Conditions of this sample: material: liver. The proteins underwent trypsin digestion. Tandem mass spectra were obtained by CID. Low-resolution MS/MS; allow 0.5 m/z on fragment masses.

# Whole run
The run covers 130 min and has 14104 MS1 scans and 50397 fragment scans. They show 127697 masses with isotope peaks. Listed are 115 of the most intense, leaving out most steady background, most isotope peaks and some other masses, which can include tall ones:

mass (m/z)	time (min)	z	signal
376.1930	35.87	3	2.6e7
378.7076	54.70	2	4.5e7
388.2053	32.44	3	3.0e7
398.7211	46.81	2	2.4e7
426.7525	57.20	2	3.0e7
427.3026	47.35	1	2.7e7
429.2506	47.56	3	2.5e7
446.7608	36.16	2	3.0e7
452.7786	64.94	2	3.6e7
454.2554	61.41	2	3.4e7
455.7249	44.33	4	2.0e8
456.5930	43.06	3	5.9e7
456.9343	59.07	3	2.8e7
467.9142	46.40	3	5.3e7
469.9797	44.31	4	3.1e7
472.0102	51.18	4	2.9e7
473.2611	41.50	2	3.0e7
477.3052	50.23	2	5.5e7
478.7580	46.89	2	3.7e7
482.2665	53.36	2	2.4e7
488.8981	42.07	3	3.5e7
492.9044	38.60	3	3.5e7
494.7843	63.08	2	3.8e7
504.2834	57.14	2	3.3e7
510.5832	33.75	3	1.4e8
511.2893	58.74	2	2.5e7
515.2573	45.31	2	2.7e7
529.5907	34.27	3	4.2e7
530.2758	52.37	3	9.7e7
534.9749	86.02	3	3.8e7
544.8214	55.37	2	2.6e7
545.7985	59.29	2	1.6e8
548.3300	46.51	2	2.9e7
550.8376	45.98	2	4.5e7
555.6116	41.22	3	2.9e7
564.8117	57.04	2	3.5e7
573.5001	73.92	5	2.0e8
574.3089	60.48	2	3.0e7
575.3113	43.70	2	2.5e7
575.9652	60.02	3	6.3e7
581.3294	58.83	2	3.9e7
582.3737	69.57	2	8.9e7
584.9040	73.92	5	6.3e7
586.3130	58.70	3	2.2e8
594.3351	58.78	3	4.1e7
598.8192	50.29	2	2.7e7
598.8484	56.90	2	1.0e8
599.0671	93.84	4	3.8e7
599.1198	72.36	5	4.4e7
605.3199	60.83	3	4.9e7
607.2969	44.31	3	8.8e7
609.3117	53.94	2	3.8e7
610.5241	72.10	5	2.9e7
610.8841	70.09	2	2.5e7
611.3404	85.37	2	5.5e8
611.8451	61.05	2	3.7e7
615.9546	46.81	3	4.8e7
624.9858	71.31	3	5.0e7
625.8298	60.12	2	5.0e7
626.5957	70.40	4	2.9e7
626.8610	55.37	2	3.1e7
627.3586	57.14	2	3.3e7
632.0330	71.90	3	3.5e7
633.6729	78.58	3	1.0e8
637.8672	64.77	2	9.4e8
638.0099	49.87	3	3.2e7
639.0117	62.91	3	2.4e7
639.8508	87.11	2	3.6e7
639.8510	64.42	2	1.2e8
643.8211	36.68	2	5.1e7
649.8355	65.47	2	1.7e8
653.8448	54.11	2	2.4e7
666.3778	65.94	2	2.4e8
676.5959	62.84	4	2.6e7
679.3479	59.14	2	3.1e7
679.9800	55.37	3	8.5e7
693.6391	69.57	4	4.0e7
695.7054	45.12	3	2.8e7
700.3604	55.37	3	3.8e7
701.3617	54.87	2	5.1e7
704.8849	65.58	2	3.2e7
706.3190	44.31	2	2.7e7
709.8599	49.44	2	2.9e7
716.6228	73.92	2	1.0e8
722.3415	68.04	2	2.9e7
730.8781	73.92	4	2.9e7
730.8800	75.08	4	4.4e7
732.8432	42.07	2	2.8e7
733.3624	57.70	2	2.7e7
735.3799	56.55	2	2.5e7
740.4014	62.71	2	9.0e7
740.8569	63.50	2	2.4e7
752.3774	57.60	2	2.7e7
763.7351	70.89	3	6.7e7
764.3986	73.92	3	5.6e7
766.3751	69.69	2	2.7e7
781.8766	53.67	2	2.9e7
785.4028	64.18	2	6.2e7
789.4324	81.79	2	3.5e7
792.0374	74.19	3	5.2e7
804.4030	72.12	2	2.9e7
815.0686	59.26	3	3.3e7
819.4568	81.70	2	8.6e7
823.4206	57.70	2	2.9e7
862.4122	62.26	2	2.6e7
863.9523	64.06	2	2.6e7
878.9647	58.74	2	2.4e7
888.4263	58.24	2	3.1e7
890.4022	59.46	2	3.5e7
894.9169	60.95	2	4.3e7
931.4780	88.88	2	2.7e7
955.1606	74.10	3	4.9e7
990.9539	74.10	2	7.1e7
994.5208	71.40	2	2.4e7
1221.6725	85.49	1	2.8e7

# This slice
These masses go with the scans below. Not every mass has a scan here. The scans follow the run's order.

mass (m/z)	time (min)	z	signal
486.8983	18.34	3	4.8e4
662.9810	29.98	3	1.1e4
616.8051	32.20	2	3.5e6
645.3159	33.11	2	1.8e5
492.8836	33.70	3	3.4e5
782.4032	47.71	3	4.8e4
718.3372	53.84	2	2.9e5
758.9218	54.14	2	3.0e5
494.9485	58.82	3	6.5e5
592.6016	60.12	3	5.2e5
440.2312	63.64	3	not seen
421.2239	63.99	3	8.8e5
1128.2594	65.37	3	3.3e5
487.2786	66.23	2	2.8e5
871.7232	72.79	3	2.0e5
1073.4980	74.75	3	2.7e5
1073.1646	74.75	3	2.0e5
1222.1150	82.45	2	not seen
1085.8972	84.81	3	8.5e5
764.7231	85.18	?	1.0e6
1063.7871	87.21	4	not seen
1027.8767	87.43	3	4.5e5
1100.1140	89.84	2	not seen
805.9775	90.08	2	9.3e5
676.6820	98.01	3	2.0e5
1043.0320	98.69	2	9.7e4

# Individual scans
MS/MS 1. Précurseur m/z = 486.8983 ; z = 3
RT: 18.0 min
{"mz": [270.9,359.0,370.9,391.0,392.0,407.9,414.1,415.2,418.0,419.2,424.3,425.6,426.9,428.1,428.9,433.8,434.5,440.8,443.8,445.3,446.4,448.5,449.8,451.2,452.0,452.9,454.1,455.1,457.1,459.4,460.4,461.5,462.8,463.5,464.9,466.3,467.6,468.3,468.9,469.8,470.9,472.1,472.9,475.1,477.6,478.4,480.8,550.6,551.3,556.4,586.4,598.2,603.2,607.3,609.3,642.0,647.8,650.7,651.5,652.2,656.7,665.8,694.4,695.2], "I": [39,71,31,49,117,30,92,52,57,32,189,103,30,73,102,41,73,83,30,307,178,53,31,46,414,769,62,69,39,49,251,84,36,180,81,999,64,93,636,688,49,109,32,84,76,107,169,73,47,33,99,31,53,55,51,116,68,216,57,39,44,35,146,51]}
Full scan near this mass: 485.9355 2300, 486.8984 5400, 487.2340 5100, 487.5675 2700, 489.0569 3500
Fragment matches: 463.5 -> y11^3+, 586.4 -> y9^2+, 609.3 -> y5, 650.7 -> y10^2+, 694.4 -> y11^2+
Assignment: ASEAH[Carbamidomethyl]C[Carbamidomethyl]HYVTVK
Assignment confidence: 0.55
Not ruled out: ASEAHC[Carbamidomethyl]H[Carbamidomethyl]YVTVK [0.15]; another sequence or form [0.30]
Same sequence; the site is what is uncertain.

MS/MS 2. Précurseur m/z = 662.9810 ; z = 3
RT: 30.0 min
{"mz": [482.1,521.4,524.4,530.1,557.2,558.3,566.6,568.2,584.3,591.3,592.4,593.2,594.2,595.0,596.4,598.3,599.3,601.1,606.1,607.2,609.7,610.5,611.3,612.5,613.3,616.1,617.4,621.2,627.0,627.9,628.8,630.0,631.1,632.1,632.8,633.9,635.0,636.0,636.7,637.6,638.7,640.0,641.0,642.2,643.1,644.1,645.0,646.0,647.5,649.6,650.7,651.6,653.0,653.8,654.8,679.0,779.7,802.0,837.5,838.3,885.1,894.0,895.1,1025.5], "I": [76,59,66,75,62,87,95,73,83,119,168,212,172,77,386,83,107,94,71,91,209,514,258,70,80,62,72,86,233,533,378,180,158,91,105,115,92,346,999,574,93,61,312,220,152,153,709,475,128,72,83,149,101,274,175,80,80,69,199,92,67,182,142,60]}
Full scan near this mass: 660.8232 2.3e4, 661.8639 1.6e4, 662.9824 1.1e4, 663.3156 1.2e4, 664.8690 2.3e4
Fragment matches: 521.4 -> b9-H2O^2+, 596.4 -> y15^3+, 599.3 -> y5, 610.5 -> y10^2+, 613.3 -> b6-H2O, 679.0 -> y11^2+, 837.5 -> y14^2+, 894.0 -> y15^2+, 1025.5 -> y9
Assignment: SLLDSDHH[Carbamidomethyl]PSEIAESHR
Assignment confidence: 0.30
Not ruled out: SLLDSDH[Carbamidomethyl]HPSEIAESHR [0.05]; another sequence or form [0.65]
Same sequence; the site is what is uncertain.

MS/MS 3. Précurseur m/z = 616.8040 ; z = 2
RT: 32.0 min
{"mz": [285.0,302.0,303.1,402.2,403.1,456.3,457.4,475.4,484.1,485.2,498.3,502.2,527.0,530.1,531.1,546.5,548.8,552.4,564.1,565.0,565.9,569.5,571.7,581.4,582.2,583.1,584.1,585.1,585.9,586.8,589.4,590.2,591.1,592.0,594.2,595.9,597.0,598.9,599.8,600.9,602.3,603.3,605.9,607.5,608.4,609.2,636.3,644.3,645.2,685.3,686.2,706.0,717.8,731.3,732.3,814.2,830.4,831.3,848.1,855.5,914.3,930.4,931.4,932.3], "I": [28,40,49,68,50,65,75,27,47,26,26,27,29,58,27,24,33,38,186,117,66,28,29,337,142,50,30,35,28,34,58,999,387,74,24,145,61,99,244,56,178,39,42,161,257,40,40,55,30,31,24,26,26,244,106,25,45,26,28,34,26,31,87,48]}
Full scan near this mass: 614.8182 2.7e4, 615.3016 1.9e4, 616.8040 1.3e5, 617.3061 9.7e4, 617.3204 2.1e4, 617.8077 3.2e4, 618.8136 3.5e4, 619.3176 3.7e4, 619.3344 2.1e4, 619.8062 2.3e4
Fragment matches: 302.0 -> b2, 303.1 -> y2, 402.2 -> y3, 484.1 -> b4-H2O, 502.2 -> b4, 607.5 -> parent-H2O^2+, 644.3 -> y5, 645.2 -> y5 M+1, 685.3 -> b6-H2O, 731.3 -> y6, 732.3 -> y6 M+1, 830.4 -> y7, 930.4 -> b8, 931.4 -> y8, 932.3 -> y8 M+1
Assignment: WDTVSNQVQR
Assignment confidence: 0.99

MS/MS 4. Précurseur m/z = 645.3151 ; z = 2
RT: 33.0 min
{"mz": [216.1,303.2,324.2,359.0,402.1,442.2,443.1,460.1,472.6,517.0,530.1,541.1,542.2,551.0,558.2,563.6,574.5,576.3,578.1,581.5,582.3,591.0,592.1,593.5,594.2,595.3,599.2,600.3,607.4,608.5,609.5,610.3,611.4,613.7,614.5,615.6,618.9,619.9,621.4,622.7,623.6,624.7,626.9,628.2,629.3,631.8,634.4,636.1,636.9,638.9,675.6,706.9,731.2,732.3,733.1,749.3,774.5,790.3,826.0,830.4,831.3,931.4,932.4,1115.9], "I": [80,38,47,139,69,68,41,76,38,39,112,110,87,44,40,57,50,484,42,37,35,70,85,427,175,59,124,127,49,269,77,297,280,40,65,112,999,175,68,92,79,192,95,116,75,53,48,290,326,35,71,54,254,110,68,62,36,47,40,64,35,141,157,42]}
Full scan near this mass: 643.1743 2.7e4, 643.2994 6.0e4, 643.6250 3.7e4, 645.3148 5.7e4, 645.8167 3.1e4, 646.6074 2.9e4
Compared with scan 3, this peptide measures about 57.02 Da heavier. Recurring here: scan 3's y2, y3, y6, y7 and y8. Shifted by that mass: that scan's b2 to 359.0.
Fragment matches: 216.1 -> a1, 303.2 -> y2, 359.0 -> b2, 402.1 -> y3, 442.2 -> b3-H2O, 460.1 -> b3, 530.1 -> y4, 541.1 -> b4-H2O, 628.2 -> b5-H2O, 636.1 -> parent-H2O^2+, 731.2 -> y6, 732.3 -> y6 M+1, 830.4 -> y7, 831.3 -> y7 M+1, 931.4 -> y8
Assignment: [Carbamidomethyl]-WDTVSNQVQR
Assignment confidence: 0.70
Not ruled out: another sequence or form [0.30]

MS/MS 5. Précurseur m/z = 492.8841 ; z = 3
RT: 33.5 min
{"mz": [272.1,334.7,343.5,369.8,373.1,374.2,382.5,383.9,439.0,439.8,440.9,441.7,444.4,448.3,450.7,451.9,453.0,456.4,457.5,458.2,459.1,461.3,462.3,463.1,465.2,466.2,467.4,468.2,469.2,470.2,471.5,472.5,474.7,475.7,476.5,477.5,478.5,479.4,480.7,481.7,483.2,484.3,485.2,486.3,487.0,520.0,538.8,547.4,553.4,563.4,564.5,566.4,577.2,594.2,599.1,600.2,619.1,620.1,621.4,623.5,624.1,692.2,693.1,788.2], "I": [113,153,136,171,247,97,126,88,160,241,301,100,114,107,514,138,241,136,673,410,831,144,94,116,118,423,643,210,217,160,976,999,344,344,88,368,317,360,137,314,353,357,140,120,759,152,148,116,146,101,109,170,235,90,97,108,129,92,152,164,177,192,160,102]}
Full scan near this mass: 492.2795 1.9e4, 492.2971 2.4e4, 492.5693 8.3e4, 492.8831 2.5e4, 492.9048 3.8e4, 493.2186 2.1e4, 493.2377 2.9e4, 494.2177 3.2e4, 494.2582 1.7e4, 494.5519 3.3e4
Fragment matches: 272.1 -> y2, 373.1 -> y3, 439.8 -> y8^2+, 450.7 -> b7^2+, 487.0 -> parent-H2O^3+, 520.0 -> y4, 577.2 -> y5, 599.1 -> b4, 692.2 -> y6
Assignment: [Carbamidomethyl]-M[Oxidation]C[Carbamidomethyl]HPSVDGFTPR
Assignment confidence: 0.25
Not ruled out: M[Oxidation]C[Carbamidomethyl]H[Carbamidomethyl]PSVDGFTPR [0.05]; another sequence or form [0.70]
Same sequence; the site is what is uncertain.

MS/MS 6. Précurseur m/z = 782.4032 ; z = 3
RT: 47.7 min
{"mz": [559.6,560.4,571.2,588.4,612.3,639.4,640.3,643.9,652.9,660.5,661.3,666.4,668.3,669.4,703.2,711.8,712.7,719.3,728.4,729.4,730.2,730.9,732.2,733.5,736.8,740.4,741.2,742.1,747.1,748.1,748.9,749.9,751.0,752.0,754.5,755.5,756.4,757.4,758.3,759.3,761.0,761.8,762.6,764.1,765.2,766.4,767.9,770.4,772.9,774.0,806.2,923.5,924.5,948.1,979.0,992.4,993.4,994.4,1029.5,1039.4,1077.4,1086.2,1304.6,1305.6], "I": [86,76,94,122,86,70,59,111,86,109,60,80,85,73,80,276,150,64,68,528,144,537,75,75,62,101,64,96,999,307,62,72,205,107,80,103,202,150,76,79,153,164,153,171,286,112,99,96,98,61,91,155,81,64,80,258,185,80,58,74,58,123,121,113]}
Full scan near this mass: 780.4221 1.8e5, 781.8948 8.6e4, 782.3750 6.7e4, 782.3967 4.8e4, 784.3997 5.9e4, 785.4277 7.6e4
Fragment matches: 588.4 -> y10^2+, 668.3 -> y11^2+, 711.8 -> y12^2+, 770.4 -> b14^2+, 806.2 -> y6, 923.5 -> b8, 924.5 -> b8 M+1, 979.0 -> b17^2+, 1086.2 -> b19^2+
Assignment: [Carbamidomethyl]-LVKEIIAVSC[Carbamidomethyl]GPSQC[Carbamidomethyl]QETIR
Assignment confidence: 0.60
Not ruled out: another sequence or form [0.40]

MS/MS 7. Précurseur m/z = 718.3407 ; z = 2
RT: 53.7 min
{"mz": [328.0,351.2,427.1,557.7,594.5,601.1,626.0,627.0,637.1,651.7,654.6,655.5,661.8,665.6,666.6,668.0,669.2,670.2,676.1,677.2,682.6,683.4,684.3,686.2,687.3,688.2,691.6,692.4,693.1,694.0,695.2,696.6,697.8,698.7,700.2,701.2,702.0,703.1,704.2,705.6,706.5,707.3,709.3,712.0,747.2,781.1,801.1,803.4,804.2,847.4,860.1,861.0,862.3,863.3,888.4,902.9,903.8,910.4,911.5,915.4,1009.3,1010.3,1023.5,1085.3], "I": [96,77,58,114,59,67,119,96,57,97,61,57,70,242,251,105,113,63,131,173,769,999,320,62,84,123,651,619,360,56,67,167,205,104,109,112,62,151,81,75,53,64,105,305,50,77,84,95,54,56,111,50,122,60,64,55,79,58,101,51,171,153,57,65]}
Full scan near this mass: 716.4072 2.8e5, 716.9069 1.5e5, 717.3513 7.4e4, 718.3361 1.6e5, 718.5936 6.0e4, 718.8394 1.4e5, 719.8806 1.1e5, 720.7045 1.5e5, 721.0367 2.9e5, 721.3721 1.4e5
Fragment matches: 328.0 -> b4, 351.2 -> y3, 427.1 -> b5, 601.1 -> y5, 626.0 -> y11^2+, 688.2 -> b7, 709.3 -> parent-H2O^2+, 862.3 -> y7, 863.3 -> y7 M+1, 1009.3 -> y8, 1085.3 -> b10
Assignment: [Carbamidomethyl]-GAAAVFNM[Oxidation]SYFGK
Assignment confidence: 0.35
Not ruled out: another sequence or form [0.65]

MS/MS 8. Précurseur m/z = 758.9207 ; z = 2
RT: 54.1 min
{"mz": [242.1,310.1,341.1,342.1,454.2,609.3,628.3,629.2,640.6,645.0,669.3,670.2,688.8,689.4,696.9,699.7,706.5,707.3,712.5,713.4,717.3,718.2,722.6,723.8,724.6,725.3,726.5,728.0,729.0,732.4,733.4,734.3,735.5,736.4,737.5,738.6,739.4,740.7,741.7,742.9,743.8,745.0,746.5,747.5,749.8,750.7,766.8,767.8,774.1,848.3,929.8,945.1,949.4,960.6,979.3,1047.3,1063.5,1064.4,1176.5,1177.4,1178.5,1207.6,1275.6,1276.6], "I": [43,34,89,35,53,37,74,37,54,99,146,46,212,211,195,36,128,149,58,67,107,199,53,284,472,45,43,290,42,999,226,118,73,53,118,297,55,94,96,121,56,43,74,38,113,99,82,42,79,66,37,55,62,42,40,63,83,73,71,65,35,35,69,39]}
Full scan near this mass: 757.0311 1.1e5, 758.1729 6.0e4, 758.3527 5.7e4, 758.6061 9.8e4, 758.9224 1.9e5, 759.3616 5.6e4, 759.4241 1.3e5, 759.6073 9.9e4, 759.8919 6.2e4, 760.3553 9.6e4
Fragment matches: 242.1 -> b2, 310.1 -> y2, 341.1 -> b3, 454.2 -> b4, 669.3 -> b6, 670.2 -> b6 M+1, 717.3 -> y6-NH3, 749.8 -> parent-H2O^2+, 848.3 -> y7, 949.4 -> y8, 979.3 -> b9, 1063.5 -> y9, 1176.5 -> y10, 1177.4 -> y10 M+1, 1207.6 -> b11, 1275.6 -> y11, 1276.6 -> y11 M+1
Assignment: [Carbamidomethyl]-ALVINTNPVEVYK
Assignment confidence: 0.40
Not ruled out: another sequence or form [0.60]

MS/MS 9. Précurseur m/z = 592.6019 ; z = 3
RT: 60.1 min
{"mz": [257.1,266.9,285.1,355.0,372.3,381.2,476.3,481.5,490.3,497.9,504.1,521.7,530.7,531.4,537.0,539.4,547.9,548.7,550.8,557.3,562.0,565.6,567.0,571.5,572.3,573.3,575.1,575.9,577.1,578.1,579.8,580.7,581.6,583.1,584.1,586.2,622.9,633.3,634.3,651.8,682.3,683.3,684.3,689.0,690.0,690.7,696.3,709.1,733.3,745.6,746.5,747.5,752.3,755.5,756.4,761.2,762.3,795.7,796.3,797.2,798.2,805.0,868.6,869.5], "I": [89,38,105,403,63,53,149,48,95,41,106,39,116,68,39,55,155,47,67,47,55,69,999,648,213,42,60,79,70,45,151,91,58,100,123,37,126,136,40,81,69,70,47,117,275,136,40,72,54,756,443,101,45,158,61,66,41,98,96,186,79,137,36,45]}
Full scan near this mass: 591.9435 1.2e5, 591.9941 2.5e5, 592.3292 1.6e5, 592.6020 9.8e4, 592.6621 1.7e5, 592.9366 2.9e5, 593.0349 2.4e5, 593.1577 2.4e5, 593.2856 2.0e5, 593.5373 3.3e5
Fragment matches: no ion series assigned
Assignment: no reliable match

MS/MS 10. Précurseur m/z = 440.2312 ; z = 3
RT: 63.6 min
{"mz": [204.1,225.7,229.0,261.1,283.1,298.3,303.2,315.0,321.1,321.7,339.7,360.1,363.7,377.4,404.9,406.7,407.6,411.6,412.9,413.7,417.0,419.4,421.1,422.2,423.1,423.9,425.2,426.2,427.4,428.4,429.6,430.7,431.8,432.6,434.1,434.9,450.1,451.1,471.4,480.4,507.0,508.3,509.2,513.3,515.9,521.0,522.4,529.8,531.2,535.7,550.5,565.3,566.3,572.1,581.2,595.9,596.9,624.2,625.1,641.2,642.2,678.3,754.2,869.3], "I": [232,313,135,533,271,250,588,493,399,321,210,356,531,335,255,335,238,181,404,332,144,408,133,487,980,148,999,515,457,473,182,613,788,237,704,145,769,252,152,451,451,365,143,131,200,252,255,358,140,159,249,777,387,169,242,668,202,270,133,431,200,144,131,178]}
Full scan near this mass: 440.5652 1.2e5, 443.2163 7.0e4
Fragment matches: 204.1 -> y2, 283.1 -> y5^2+, 303.2 -> y3, 321.1 -> b5^2+, 339.7 -> y6^2+, 434.1 -> parent-H2O^3+, 450.1 -> y4, 451.1 -> y4 M+1, 513.3 -> y9-H2O^2+, 522.4 -> y9^2+, 565.3 -> y5, 566.3 -> y5 M+1, 595.9 -> y10^2+, 641.2 -> b5, 642.2 -> b5 M+1, 678.3 -> y6, 754.2 -> b6, 869.3 -> b7
Assignment: [Carbamidomethyl]-AFHLDLDFVGK
Assignment confidence: 0.65
Not ruled out: AFH[Carbamidomethyl]LDLDFVGK [0.05]; another sequence or form [0.30]
Same sequence; the site is what is uncertain.

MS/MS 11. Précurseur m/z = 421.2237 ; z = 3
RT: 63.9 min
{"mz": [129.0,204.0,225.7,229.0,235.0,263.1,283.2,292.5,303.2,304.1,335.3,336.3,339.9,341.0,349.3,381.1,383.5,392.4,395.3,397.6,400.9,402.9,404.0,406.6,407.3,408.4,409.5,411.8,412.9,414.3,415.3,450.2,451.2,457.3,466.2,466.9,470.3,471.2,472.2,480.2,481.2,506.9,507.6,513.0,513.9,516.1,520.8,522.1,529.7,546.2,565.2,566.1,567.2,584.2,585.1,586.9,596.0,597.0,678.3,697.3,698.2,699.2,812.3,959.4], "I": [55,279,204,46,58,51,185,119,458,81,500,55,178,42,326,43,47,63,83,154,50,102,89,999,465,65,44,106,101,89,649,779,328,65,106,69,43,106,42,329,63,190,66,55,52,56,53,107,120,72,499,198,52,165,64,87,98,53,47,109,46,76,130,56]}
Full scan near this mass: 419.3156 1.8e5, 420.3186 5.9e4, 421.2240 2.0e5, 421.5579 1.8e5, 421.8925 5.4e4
Fragment matches: 129.0 -> y1-H2O, 204.0 -> y2, 225.7 -> y4^2+, 235.0 -> b4^2+, 283.2 -> y5^2+, 292.5 -> b5^2+, 303.2 -> y3, 339.9 -> y6^2+, 349.3 -> b6^2+, 406.6 -> b7^2+, 415.3 -> parent-H2O^3+, 450.2 -> y4, 451.2 -> y4 M+1, 471.2 -> b8-H2O^2+, 480.2 -> b8^2+, 520.8 -> b9-H2O^2+, 522.1 -> y9^2+, 529.7 -> b9^2+, 565.2 -> y5, 566.1 -> y5 M+1, 584.2 -> b5, 585.1 -> b5 M+1, 586.9 -> y10-H2O^2+, 596.0 -> y10^2+, 678.3 -> y6, 697.3 -> b6, 698.2 -> b6 M+1, 812.3 -> b7, 959.4 -> b8
Assignment: AFHLDLDFVGK
Assignment confidence: 0.99

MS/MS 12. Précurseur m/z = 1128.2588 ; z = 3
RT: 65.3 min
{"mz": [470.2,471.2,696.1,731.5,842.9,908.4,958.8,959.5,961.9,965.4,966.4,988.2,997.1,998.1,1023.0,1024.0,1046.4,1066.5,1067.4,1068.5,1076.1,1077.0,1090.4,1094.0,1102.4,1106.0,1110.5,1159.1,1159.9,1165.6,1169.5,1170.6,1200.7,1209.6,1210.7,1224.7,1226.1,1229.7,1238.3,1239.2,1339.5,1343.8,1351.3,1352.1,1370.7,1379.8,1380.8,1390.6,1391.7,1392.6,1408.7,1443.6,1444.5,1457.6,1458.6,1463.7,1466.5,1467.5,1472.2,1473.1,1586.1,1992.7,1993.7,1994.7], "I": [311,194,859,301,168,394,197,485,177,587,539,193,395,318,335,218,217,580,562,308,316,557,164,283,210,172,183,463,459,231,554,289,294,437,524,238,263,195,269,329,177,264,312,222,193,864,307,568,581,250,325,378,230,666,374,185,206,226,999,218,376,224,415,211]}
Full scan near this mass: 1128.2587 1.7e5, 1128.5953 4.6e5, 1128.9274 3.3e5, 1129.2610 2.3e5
Fragment matches: no ion series assigned
Assignment: not identified

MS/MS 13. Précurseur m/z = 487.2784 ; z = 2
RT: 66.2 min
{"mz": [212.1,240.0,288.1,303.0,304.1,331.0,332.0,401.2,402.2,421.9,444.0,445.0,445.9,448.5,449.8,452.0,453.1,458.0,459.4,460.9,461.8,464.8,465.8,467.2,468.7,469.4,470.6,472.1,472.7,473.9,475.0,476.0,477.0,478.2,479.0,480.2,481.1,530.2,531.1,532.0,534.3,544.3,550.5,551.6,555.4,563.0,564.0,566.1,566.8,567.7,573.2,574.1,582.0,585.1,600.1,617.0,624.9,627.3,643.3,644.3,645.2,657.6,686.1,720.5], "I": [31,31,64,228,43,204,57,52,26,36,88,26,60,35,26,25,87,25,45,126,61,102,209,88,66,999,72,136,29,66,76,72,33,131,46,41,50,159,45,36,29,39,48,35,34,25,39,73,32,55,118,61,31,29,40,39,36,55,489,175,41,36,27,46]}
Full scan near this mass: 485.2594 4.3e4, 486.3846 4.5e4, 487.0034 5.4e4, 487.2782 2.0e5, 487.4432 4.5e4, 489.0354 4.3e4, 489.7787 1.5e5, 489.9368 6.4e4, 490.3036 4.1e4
Fragment matches: 288.1 -> y2, 303.0 -> a2, 331.0 -> b2, 401.2 -> y3, 444.0 -> b3, 445.0 -> b3 M+1, 478.2 -> parent-H2O^2+, 530.2 -> y4, 531.1 -> y4 M+1, 573.2 -> b4, 643.3 -> y5, 644.3 -> y5 M+1
Assignment: [Carbamidomethyl]-C[Carbamidomethyl]LLEILR
Assignment confidence: 0.25
Not ruled out: another sequence or form [0.75]

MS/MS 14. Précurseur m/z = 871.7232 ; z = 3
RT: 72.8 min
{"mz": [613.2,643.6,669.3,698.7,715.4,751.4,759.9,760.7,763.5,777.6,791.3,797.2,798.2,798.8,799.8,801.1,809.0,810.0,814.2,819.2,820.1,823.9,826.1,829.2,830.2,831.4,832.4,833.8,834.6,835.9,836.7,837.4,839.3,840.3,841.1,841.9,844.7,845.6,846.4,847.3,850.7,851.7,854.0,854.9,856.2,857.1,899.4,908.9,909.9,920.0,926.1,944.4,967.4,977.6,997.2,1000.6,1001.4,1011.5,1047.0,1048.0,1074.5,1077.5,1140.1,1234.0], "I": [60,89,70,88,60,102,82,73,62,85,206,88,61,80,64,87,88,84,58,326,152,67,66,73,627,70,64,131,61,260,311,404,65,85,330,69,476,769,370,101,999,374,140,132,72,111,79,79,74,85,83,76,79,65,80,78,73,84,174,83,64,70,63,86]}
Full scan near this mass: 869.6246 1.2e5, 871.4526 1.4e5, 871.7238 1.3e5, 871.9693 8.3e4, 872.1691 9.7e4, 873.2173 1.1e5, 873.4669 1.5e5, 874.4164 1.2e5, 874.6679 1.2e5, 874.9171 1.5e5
Fragment matches: no ion series assigned
Assignment: none found

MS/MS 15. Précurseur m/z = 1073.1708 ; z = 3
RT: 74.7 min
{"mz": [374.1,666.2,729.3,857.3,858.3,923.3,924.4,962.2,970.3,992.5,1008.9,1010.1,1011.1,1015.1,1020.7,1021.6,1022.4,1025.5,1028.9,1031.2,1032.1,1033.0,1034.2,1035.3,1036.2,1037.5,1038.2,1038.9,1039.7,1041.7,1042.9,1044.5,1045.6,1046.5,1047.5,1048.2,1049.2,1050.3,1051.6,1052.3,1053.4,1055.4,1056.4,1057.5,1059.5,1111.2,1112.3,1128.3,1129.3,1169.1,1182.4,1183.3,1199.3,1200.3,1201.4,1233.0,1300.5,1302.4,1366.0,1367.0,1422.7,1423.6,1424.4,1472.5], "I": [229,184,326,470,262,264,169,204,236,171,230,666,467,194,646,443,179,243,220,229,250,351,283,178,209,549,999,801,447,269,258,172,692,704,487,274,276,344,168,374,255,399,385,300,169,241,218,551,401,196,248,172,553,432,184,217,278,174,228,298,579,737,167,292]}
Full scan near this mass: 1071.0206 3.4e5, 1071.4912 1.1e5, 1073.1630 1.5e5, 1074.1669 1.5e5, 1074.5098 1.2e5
Fragment matches: 374.1 -> y3, 729.3 -> y6, 857.3 -> y7, 858.3 -> y7 M+1, 970.3 -> y8, 1010.1 -> y17^2+, 1015.1 -> b8, 1036.2 -> b17-H2O^2+ or y18-H2O^2+, 1045.6 -> y18^2+ or b17^2+, 1057.5 -> y9, 1111.2 -> b9-NH3, 1128.3 -> b9, 1129.3 -> b9 M+1, 1182.4 -> b10-NH3 or y20^2+, 1199.3 -> b10, 1200.3 -> b10 M+1, 1233.0 -> y21^2+, 1302.4 -> b22^2+, 1366.0 -> b23^2+, 1422.7 -> b24^2+, 1472.5 -> b25^2+
Assignment: YMNC[Carbamidomethyl]GQTC[Carbamidomethyl]IAPDYILC[Carbamidomethyl]EASLQNQIVQK
Assignment confidence: 0.90

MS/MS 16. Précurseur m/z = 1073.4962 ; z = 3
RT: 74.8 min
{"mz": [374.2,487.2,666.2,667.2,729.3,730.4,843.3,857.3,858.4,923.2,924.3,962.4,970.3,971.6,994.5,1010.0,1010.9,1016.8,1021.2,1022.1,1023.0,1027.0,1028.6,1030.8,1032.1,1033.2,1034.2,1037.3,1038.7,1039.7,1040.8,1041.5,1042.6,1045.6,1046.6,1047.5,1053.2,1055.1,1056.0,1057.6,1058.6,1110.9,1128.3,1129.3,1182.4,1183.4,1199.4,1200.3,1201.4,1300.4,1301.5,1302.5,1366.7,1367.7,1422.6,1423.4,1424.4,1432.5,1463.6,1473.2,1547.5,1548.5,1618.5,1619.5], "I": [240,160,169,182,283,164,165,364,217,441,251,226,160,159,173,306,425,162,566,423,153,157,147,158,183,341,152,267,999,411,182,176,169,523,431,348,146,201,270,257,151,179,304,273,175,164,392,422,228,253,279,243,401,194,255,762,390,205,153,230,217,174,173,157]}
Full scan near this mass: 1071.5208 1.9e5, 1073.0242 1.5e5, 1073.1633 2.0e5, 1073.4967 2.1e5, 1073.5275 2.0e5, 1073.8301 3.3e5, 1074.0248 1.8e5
Fragment matches: 374.2 -> y3, 487.2 -> y4, 729.3 -> y6, 730.4 -> y6 M+1, 857.3 -> y7, 858.4 -> y7 M+1, 970.3 -> y8, 1010.0 -> y17^2+, 1045.6 -> y18^2+, 1057.6 -> y9, 1058.6 -> y9 M+1, 1128.3 -> y10, 1182.4 -> b10-H2O or y20^2+, 1200.3 -> b10, 1201.4 -> b10 M+1, 1366.7 -> b23^2+, 1423.4 -> b24^2+, 1463.6 -> b25-H2O^2+
Assignment: YMN[Deamidated]C[Carbamidomethyl]GQTC[Carbamidomethyl]IAPDYILC[Carbamidomethyl]EASLQNQIVQK
Assignment confidence: 0.50
Not ruled out: YMNC[Carbamidomethyl]GQ[Deamidated]TC[Carbamidomethyl]IAPDYILC[Carbamidomethyl]EASLQNQIVQK [0.15]; YMNC[Carbamidomethyl]GQTC[Carbamidomethyl]IAPDYILC[Carbamidomethyl]EASLQN[Deamidated]QIVQK [0.10]; another sequence or form [0.25]
Same sequence; the site is what is uncertain.

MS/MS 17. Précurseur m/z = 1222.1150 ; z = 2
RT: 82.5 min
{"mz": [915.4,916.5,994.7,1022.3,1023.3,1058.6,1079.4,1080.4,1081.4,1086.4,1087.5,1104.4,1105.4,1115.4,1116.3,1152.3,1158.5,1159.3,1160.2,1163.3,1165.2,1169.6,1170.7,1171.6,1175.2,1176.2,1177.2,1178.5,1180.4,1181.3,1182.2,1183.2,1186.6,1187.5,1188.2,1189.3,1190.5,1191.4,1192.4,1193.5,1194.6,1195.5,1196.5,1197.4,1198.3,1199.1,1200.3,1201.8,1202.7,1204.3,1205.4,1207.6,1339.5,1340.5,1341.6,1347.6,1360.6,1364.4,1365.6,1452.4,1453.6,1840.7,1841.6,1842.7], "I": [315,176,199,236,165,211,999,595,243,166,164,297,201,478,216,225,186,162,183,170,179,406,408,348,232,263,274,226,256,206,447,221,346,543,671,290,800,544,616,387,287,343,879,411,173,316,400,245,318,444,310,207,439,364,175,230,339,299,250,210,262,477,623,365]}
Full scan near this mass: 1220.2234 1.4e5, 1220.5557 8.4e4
Fragment matches: 1022.3 -> y10, 1023.3 -> y10 M+1, 1058.6 -> y19^2+, 1079.4 -> y11, 1080.4 -> y11 M+1, 1086.4 -> b9-H2O, 1104.4 -> b9, 1105.4 -> b9 M+1, 1192.4 -> y12, 1193.5 -> y12 M+1, 1339.5 -> y13, 1340.5 -> y13 M+1, 1347.6 -> b11-NH3, 1364.4 -> b11, 1365.6 -> b11 M+1, 1452.4 -> y14, 1840.7 -> y17, 1841.6 -> y17 M+1
Assignment: LTLQM[Oxidation]PYQLFIGGEFVDAEGAK
Assignment confidence: 0.90

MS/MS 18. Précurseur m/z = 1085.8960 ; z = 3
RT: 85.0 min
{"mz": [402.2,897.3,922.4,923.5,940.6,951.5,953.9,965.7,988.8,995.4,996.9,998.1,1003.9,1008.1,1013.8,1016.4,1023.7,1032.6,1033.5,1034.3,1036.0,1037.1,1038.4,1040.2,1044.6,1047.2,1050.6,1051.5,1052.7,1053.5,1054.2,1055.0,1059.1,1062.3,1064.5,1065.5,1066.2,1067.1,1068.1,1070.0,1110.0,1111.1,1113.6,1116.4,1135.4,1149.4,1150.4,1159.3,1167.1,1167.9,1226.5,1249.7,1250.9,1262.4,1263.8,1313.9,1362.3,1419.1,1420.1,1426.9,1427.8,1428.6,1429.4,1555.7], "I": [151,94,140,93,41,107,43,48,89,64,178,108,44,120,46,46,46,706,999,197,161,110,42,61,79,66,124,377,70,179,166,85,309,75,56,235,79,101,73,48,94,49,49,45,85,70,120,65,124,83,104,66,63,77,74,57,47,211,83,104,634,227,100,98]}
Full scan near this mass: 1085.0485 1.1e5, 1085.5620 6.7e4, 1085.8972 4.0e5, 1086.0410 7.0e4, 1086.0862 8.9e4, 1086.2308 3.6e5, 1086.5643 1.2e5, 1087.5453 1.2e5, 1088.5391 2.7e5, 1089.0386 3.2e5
Fragment matches: 402.2 -> y4, 897.3 -> b16^2+, 922.4 -> b8, 923.5 -> b8 M+1, 940.6 -> b17^2+, 996.9 -> y18^2+ or b18^2+, 1044.6 -> b19-H2O^2+, 1053.5 -> b19^2+, 1110.0 -> y20^2+, 1135.4 -> b20^2+, 1149.4 -> y10, 1167.1 -> y21^2+, 1313.9 -> b23^2+, 1419.1 -> y26^2+
Assignment: RVYGSFLVNPEPGYNVSLLYDLENLPASK isolated at M+1
Assignment confidence: 0.35
Not ruled out: RVYGSFLVN[Deamidated]PEPGYNVSLLYDLENLPASK [0.30]; RVYGSFLVNPEPGYNVSLLYDLEN[Deamidated]LPASK [0.05]; another sequence or form [0.30]

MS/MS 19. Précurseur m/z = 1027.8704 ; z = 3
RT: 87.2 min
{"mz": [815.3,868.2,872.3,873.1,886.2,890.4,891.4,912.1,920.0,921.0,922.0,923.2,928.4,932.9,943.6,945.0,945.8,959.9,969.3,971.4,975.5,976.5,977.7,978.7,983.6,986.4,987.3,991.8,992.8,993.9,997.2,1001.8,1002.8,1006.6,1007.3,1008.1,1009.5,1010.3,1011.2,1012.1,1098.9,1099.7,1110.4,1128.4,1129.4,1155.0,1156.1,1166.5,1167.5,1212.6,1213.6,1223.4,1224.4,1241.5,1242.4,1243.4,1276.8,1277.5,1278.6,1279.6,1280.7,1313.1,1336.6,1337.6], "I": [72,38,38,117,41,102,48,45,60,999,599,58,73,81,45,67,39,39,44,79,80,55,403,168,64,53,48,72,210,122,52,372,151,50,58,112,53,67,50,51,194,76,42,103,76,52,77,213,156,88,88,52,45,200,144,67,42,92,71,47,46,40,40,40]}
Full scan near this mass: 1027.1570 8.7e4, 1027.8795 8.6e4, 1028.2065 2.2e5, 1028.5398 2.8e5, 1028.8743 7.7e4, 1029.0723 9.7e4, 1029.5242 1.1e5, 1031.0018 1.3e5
Fragment matches: 921.0 -> y17^2+, 977.7 -> y18^2+, 1098.9 -> y20^2+, 1128.4 -> b11, 1129.4 -> b11 M+1, 1212.6 -> y22^2+, 1213.6 -> a12, 1241.5 -> b12, 1242.4 -> b12 M+1, 1277.5 -> y23^2+
Assignment: GIETGAEDLEILPN[Deamidated]GLTFFSTGLKYPGIK
Assignment confidence: 0.65
Not ruled out: another sequence or form [0.35]

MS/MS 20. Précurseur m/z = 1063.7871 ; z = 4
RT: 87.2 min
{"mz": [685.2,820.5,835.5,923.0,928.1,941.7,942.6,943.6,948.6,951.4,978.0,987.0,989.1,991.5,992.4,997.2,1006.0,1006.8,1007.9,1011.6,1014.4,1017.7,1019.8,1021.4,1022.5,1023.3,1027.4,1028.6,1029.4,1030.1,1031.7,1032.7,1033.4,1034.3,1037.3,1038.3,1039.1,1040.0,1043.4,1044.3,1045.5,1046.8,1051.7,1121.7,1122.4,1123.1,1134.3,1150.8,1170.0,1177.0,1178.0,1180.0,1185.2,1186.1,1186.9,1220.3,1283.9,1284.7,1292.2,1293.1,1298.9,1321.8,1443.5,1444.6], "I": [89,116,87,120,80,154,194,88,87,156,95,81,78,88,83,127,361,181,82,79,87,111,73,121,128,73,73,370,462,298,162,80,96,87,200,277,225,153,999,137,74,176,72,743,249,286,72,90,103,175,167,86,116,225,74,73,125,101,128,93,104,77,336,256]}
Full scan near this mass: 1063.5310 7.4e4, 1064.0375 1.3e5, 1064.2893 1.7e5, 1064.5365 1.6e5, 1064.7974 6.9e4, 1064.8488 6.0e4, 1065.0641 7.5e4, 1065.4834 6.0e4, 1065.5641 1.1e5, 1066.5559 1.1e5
Fragment matches: 835.5 -> b15^2+, 991.5 -> y19^2+, 1006.0 -> b18^2+, 1031.7 -> b9, 1032.7 -> b9 M+1, 1121.7 -> y21^2+, 1186.1 -> y22^2+, 1292.2 -> y24^2+, 1321.8 -> b37^3+
Assignment: RALEAFDLDPAQWGVNVQPYSGSPANLAAYTALLQPHDR
Assignment confidence: 0.60
Not ruled out: another sequence or form [0.40]

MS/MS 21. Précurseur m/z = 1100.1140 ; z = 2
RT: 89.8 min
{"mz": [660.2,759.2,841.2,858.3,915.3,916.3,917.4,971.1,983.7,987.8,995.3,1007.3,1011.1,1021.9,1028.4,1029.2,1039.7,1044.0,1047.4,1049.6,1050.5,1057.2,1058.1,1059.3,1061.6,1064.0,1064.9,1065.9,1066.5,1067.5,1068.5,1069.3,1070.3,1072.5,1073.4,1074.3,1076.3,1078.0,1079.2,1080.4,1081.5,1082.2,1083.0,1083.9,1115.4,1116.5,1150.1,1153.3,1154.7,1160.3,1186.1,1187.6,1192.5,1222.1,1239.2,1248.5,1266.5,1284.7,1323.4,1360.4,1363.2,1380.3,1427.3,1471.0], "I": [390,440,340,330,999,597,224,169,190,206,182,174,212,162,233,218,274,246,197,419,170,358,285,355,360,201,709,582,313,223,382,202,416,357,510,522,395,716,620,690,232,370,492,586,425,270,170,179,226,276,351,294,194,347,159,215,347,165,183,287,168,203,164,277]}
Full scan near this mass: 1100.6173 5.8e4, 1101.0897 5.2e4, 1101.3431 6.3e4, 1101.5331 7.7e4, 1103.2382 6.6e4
Fragment matches: 660.2 -> y6, 759.2 -> y7, 858.3 -> y8, 915.3 -> y9, 916.3 -> y9 M+1, 995.3 -> b10-H2O, 1028.4 -> y10, 1115.4 -> y11, 1116.5 -> y11 M+1, 1153.3 -> b12-H2O, 1284.7 -> b13, 1323.4 -> b14-H2O
Assignment: IISLDASEALASLGVVDVVTAR
Assignment confidence: 0.90

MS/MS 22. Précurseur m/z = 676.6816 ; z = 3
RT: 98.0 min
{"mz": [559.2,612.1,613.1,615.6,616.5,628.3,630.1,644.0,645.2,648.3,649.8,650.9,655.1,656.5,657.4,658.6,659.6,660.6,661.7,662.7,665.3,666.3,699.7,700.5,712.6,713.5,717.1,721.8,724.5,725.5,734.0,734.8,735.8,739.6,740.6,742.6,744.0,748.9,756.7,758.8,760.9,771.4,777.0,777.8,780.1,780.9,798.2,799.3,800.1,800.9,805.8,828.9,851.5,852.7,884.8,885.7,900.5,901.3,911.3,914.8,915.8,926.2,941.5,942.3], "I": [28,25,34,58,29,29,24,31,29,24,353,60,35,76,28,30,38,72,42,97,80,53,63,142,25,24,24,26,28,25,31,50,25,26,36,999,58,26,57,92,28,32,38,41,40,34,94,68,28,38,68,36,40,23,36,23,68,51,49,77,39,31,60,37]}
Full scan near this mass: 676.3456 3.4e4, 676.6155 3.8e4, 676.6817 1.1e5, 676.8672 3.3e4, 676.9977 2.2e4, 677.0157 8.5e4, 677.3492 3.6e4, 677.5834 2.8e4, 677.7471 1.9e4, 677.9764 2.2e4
Fragment matches: 665.3 -> y5-H2O, 798.2 -> y6
Assignment: SLDLSNPQDFIDYFLIK
Assignment confidence: 0.90

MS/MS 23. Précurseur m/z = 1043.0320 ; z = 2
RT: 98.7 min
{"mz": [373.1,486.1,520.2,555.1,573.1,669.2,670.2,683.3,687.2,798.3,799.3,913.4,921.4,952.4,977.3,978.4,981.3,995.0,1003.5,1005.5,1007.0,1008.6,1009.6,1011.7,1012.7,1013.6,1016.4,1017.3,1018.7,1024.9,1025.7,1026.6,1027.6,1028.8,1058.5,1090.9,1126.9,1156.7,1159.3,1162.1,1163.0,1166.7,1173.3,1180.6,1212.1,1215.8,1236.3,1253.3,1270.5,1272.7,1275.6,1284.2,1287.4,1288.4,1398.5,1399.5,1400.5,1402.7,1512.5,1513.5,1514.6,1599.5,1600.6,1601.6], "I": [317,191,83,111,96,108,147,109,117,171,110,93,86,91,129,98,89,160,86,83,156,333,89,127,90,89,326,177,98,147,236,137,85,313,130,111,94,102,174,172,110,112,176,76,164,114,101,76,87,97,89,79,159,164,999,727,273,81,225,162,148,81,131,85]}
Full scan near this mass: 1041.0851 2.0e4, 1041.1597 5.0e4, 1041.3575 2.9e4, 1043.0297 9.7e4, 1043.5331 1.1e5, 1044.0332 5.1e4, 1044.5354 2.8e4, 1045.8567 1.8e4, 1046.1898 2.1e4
Fragment matches: 373.1 -> y3 or b3, 486.1 -> b4, 520.2 -> y4, 555.1 -> b5-H2O, 573.1 -> b5, 669.2 -> b6-H2O, 670.2 -> b6-NH3, 683.3 -> y5, 687.2 -> b6, 798.3 -> y6, 799.3 -> y6 M+1, 1058.5 -> y8, 1173.3 -> y9, 1270.5 -> b11-NH3, 1287.4 -> b11, 1398.5 -> y11, 1399.5 -> y11 M+1, 1512.5 -> y12, 1513.5 -> y12 M+1, 1599.5 -> y13
Assignment: [Carbamidomethyl]-SLDLSNPQDFIDYFLIK
Assignment confidence: 0.60
Not ruled out: SLD[Carbamidomethyl]LSNPQDFIDYFLIK [0.05]; another sequence or form [0.35]
Same sequence; the site is what is uncertain.

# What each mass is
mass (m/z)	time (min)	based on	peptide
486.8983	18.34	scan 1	ASEAH[Carbamidomethyl]C[Carbamidomethyl]HYVTVK (uncertain)
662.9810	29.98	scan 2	SLLDSDHH[Carbamidomethyl]PSEIAESHR (only a guess)
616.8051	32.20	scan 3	WDTVSNQVQR
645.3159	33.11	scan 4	[Carbamidomethyl]-WDTVSNQVQR (uncertain)
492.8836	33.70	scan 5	[Carbamidomethyl]-M[Oxidation]C[Carbamidomethyl]HPSVDGFTPR (only a guess)
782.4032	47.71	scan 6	[Carbamidomethyl]-LVKEIIAVSC[Carbamidomethyl]GPSQC[Carbamidomethyl]QETIR (uncertain)
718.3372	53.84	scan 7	[Carbamidomethyl]-GAAAVFNM[Oxidation]SYFGK (only a guess)
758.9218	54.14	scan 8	[Carbamidomethyl]-ALVINTNPVEVYK (only a guess)
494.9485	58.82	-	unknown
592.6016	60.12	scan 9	unknown
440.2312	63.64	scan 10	[Carbamidomethyl]-AFHLDLDFVGK (uncertain)
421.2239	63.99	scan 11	AFHLDLDFVGK
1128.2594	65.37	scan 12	unknown
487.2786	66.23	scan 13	[Carbamidomethyl]-C[Carbamidomethyl]LLEILR (only a guess)
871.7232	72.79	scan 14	unknown
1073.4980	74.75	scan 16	YMN[Deamidated]C[Carbamidomethyl]GQTC[Carbamidomethyl]IAPDYILC[Carbamidomethyl]EASLQNQIVQK (only a guess)
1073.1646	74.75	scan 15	YMNC[Carbamidomethyl]GQTC[Carbamidomethyl]IAPDYILC[Carbamidomethyl]EASLQNQIVQK
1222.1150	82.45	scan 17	LTLQM[Oxidation]PYQLFIGGEFVDAEGAK
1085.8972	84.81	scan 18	RVYGSFLVNPEPGYNVSLLYDLENLPASK isolated at M+1 (only a guess)
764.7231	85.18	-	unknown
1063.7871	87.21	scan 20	RALEAFDLDPAQWGVNVQPYSGSPANLAAYTALLQPHDR (uncertain)
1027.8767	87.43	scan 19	GIETGAEDLEILPN[Deamidated]GLTFFSTGLKYPGIK (uncertain)
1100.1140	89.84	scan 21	IISLDASEALASLGVVDVVTAR
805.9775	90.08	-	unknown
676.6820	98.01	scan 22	SLDLSNPQDFIDYFLIK
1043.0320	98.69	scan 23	[Carbamidomethyl]-SLDLSNPQDFIDYFLIK (uncertain)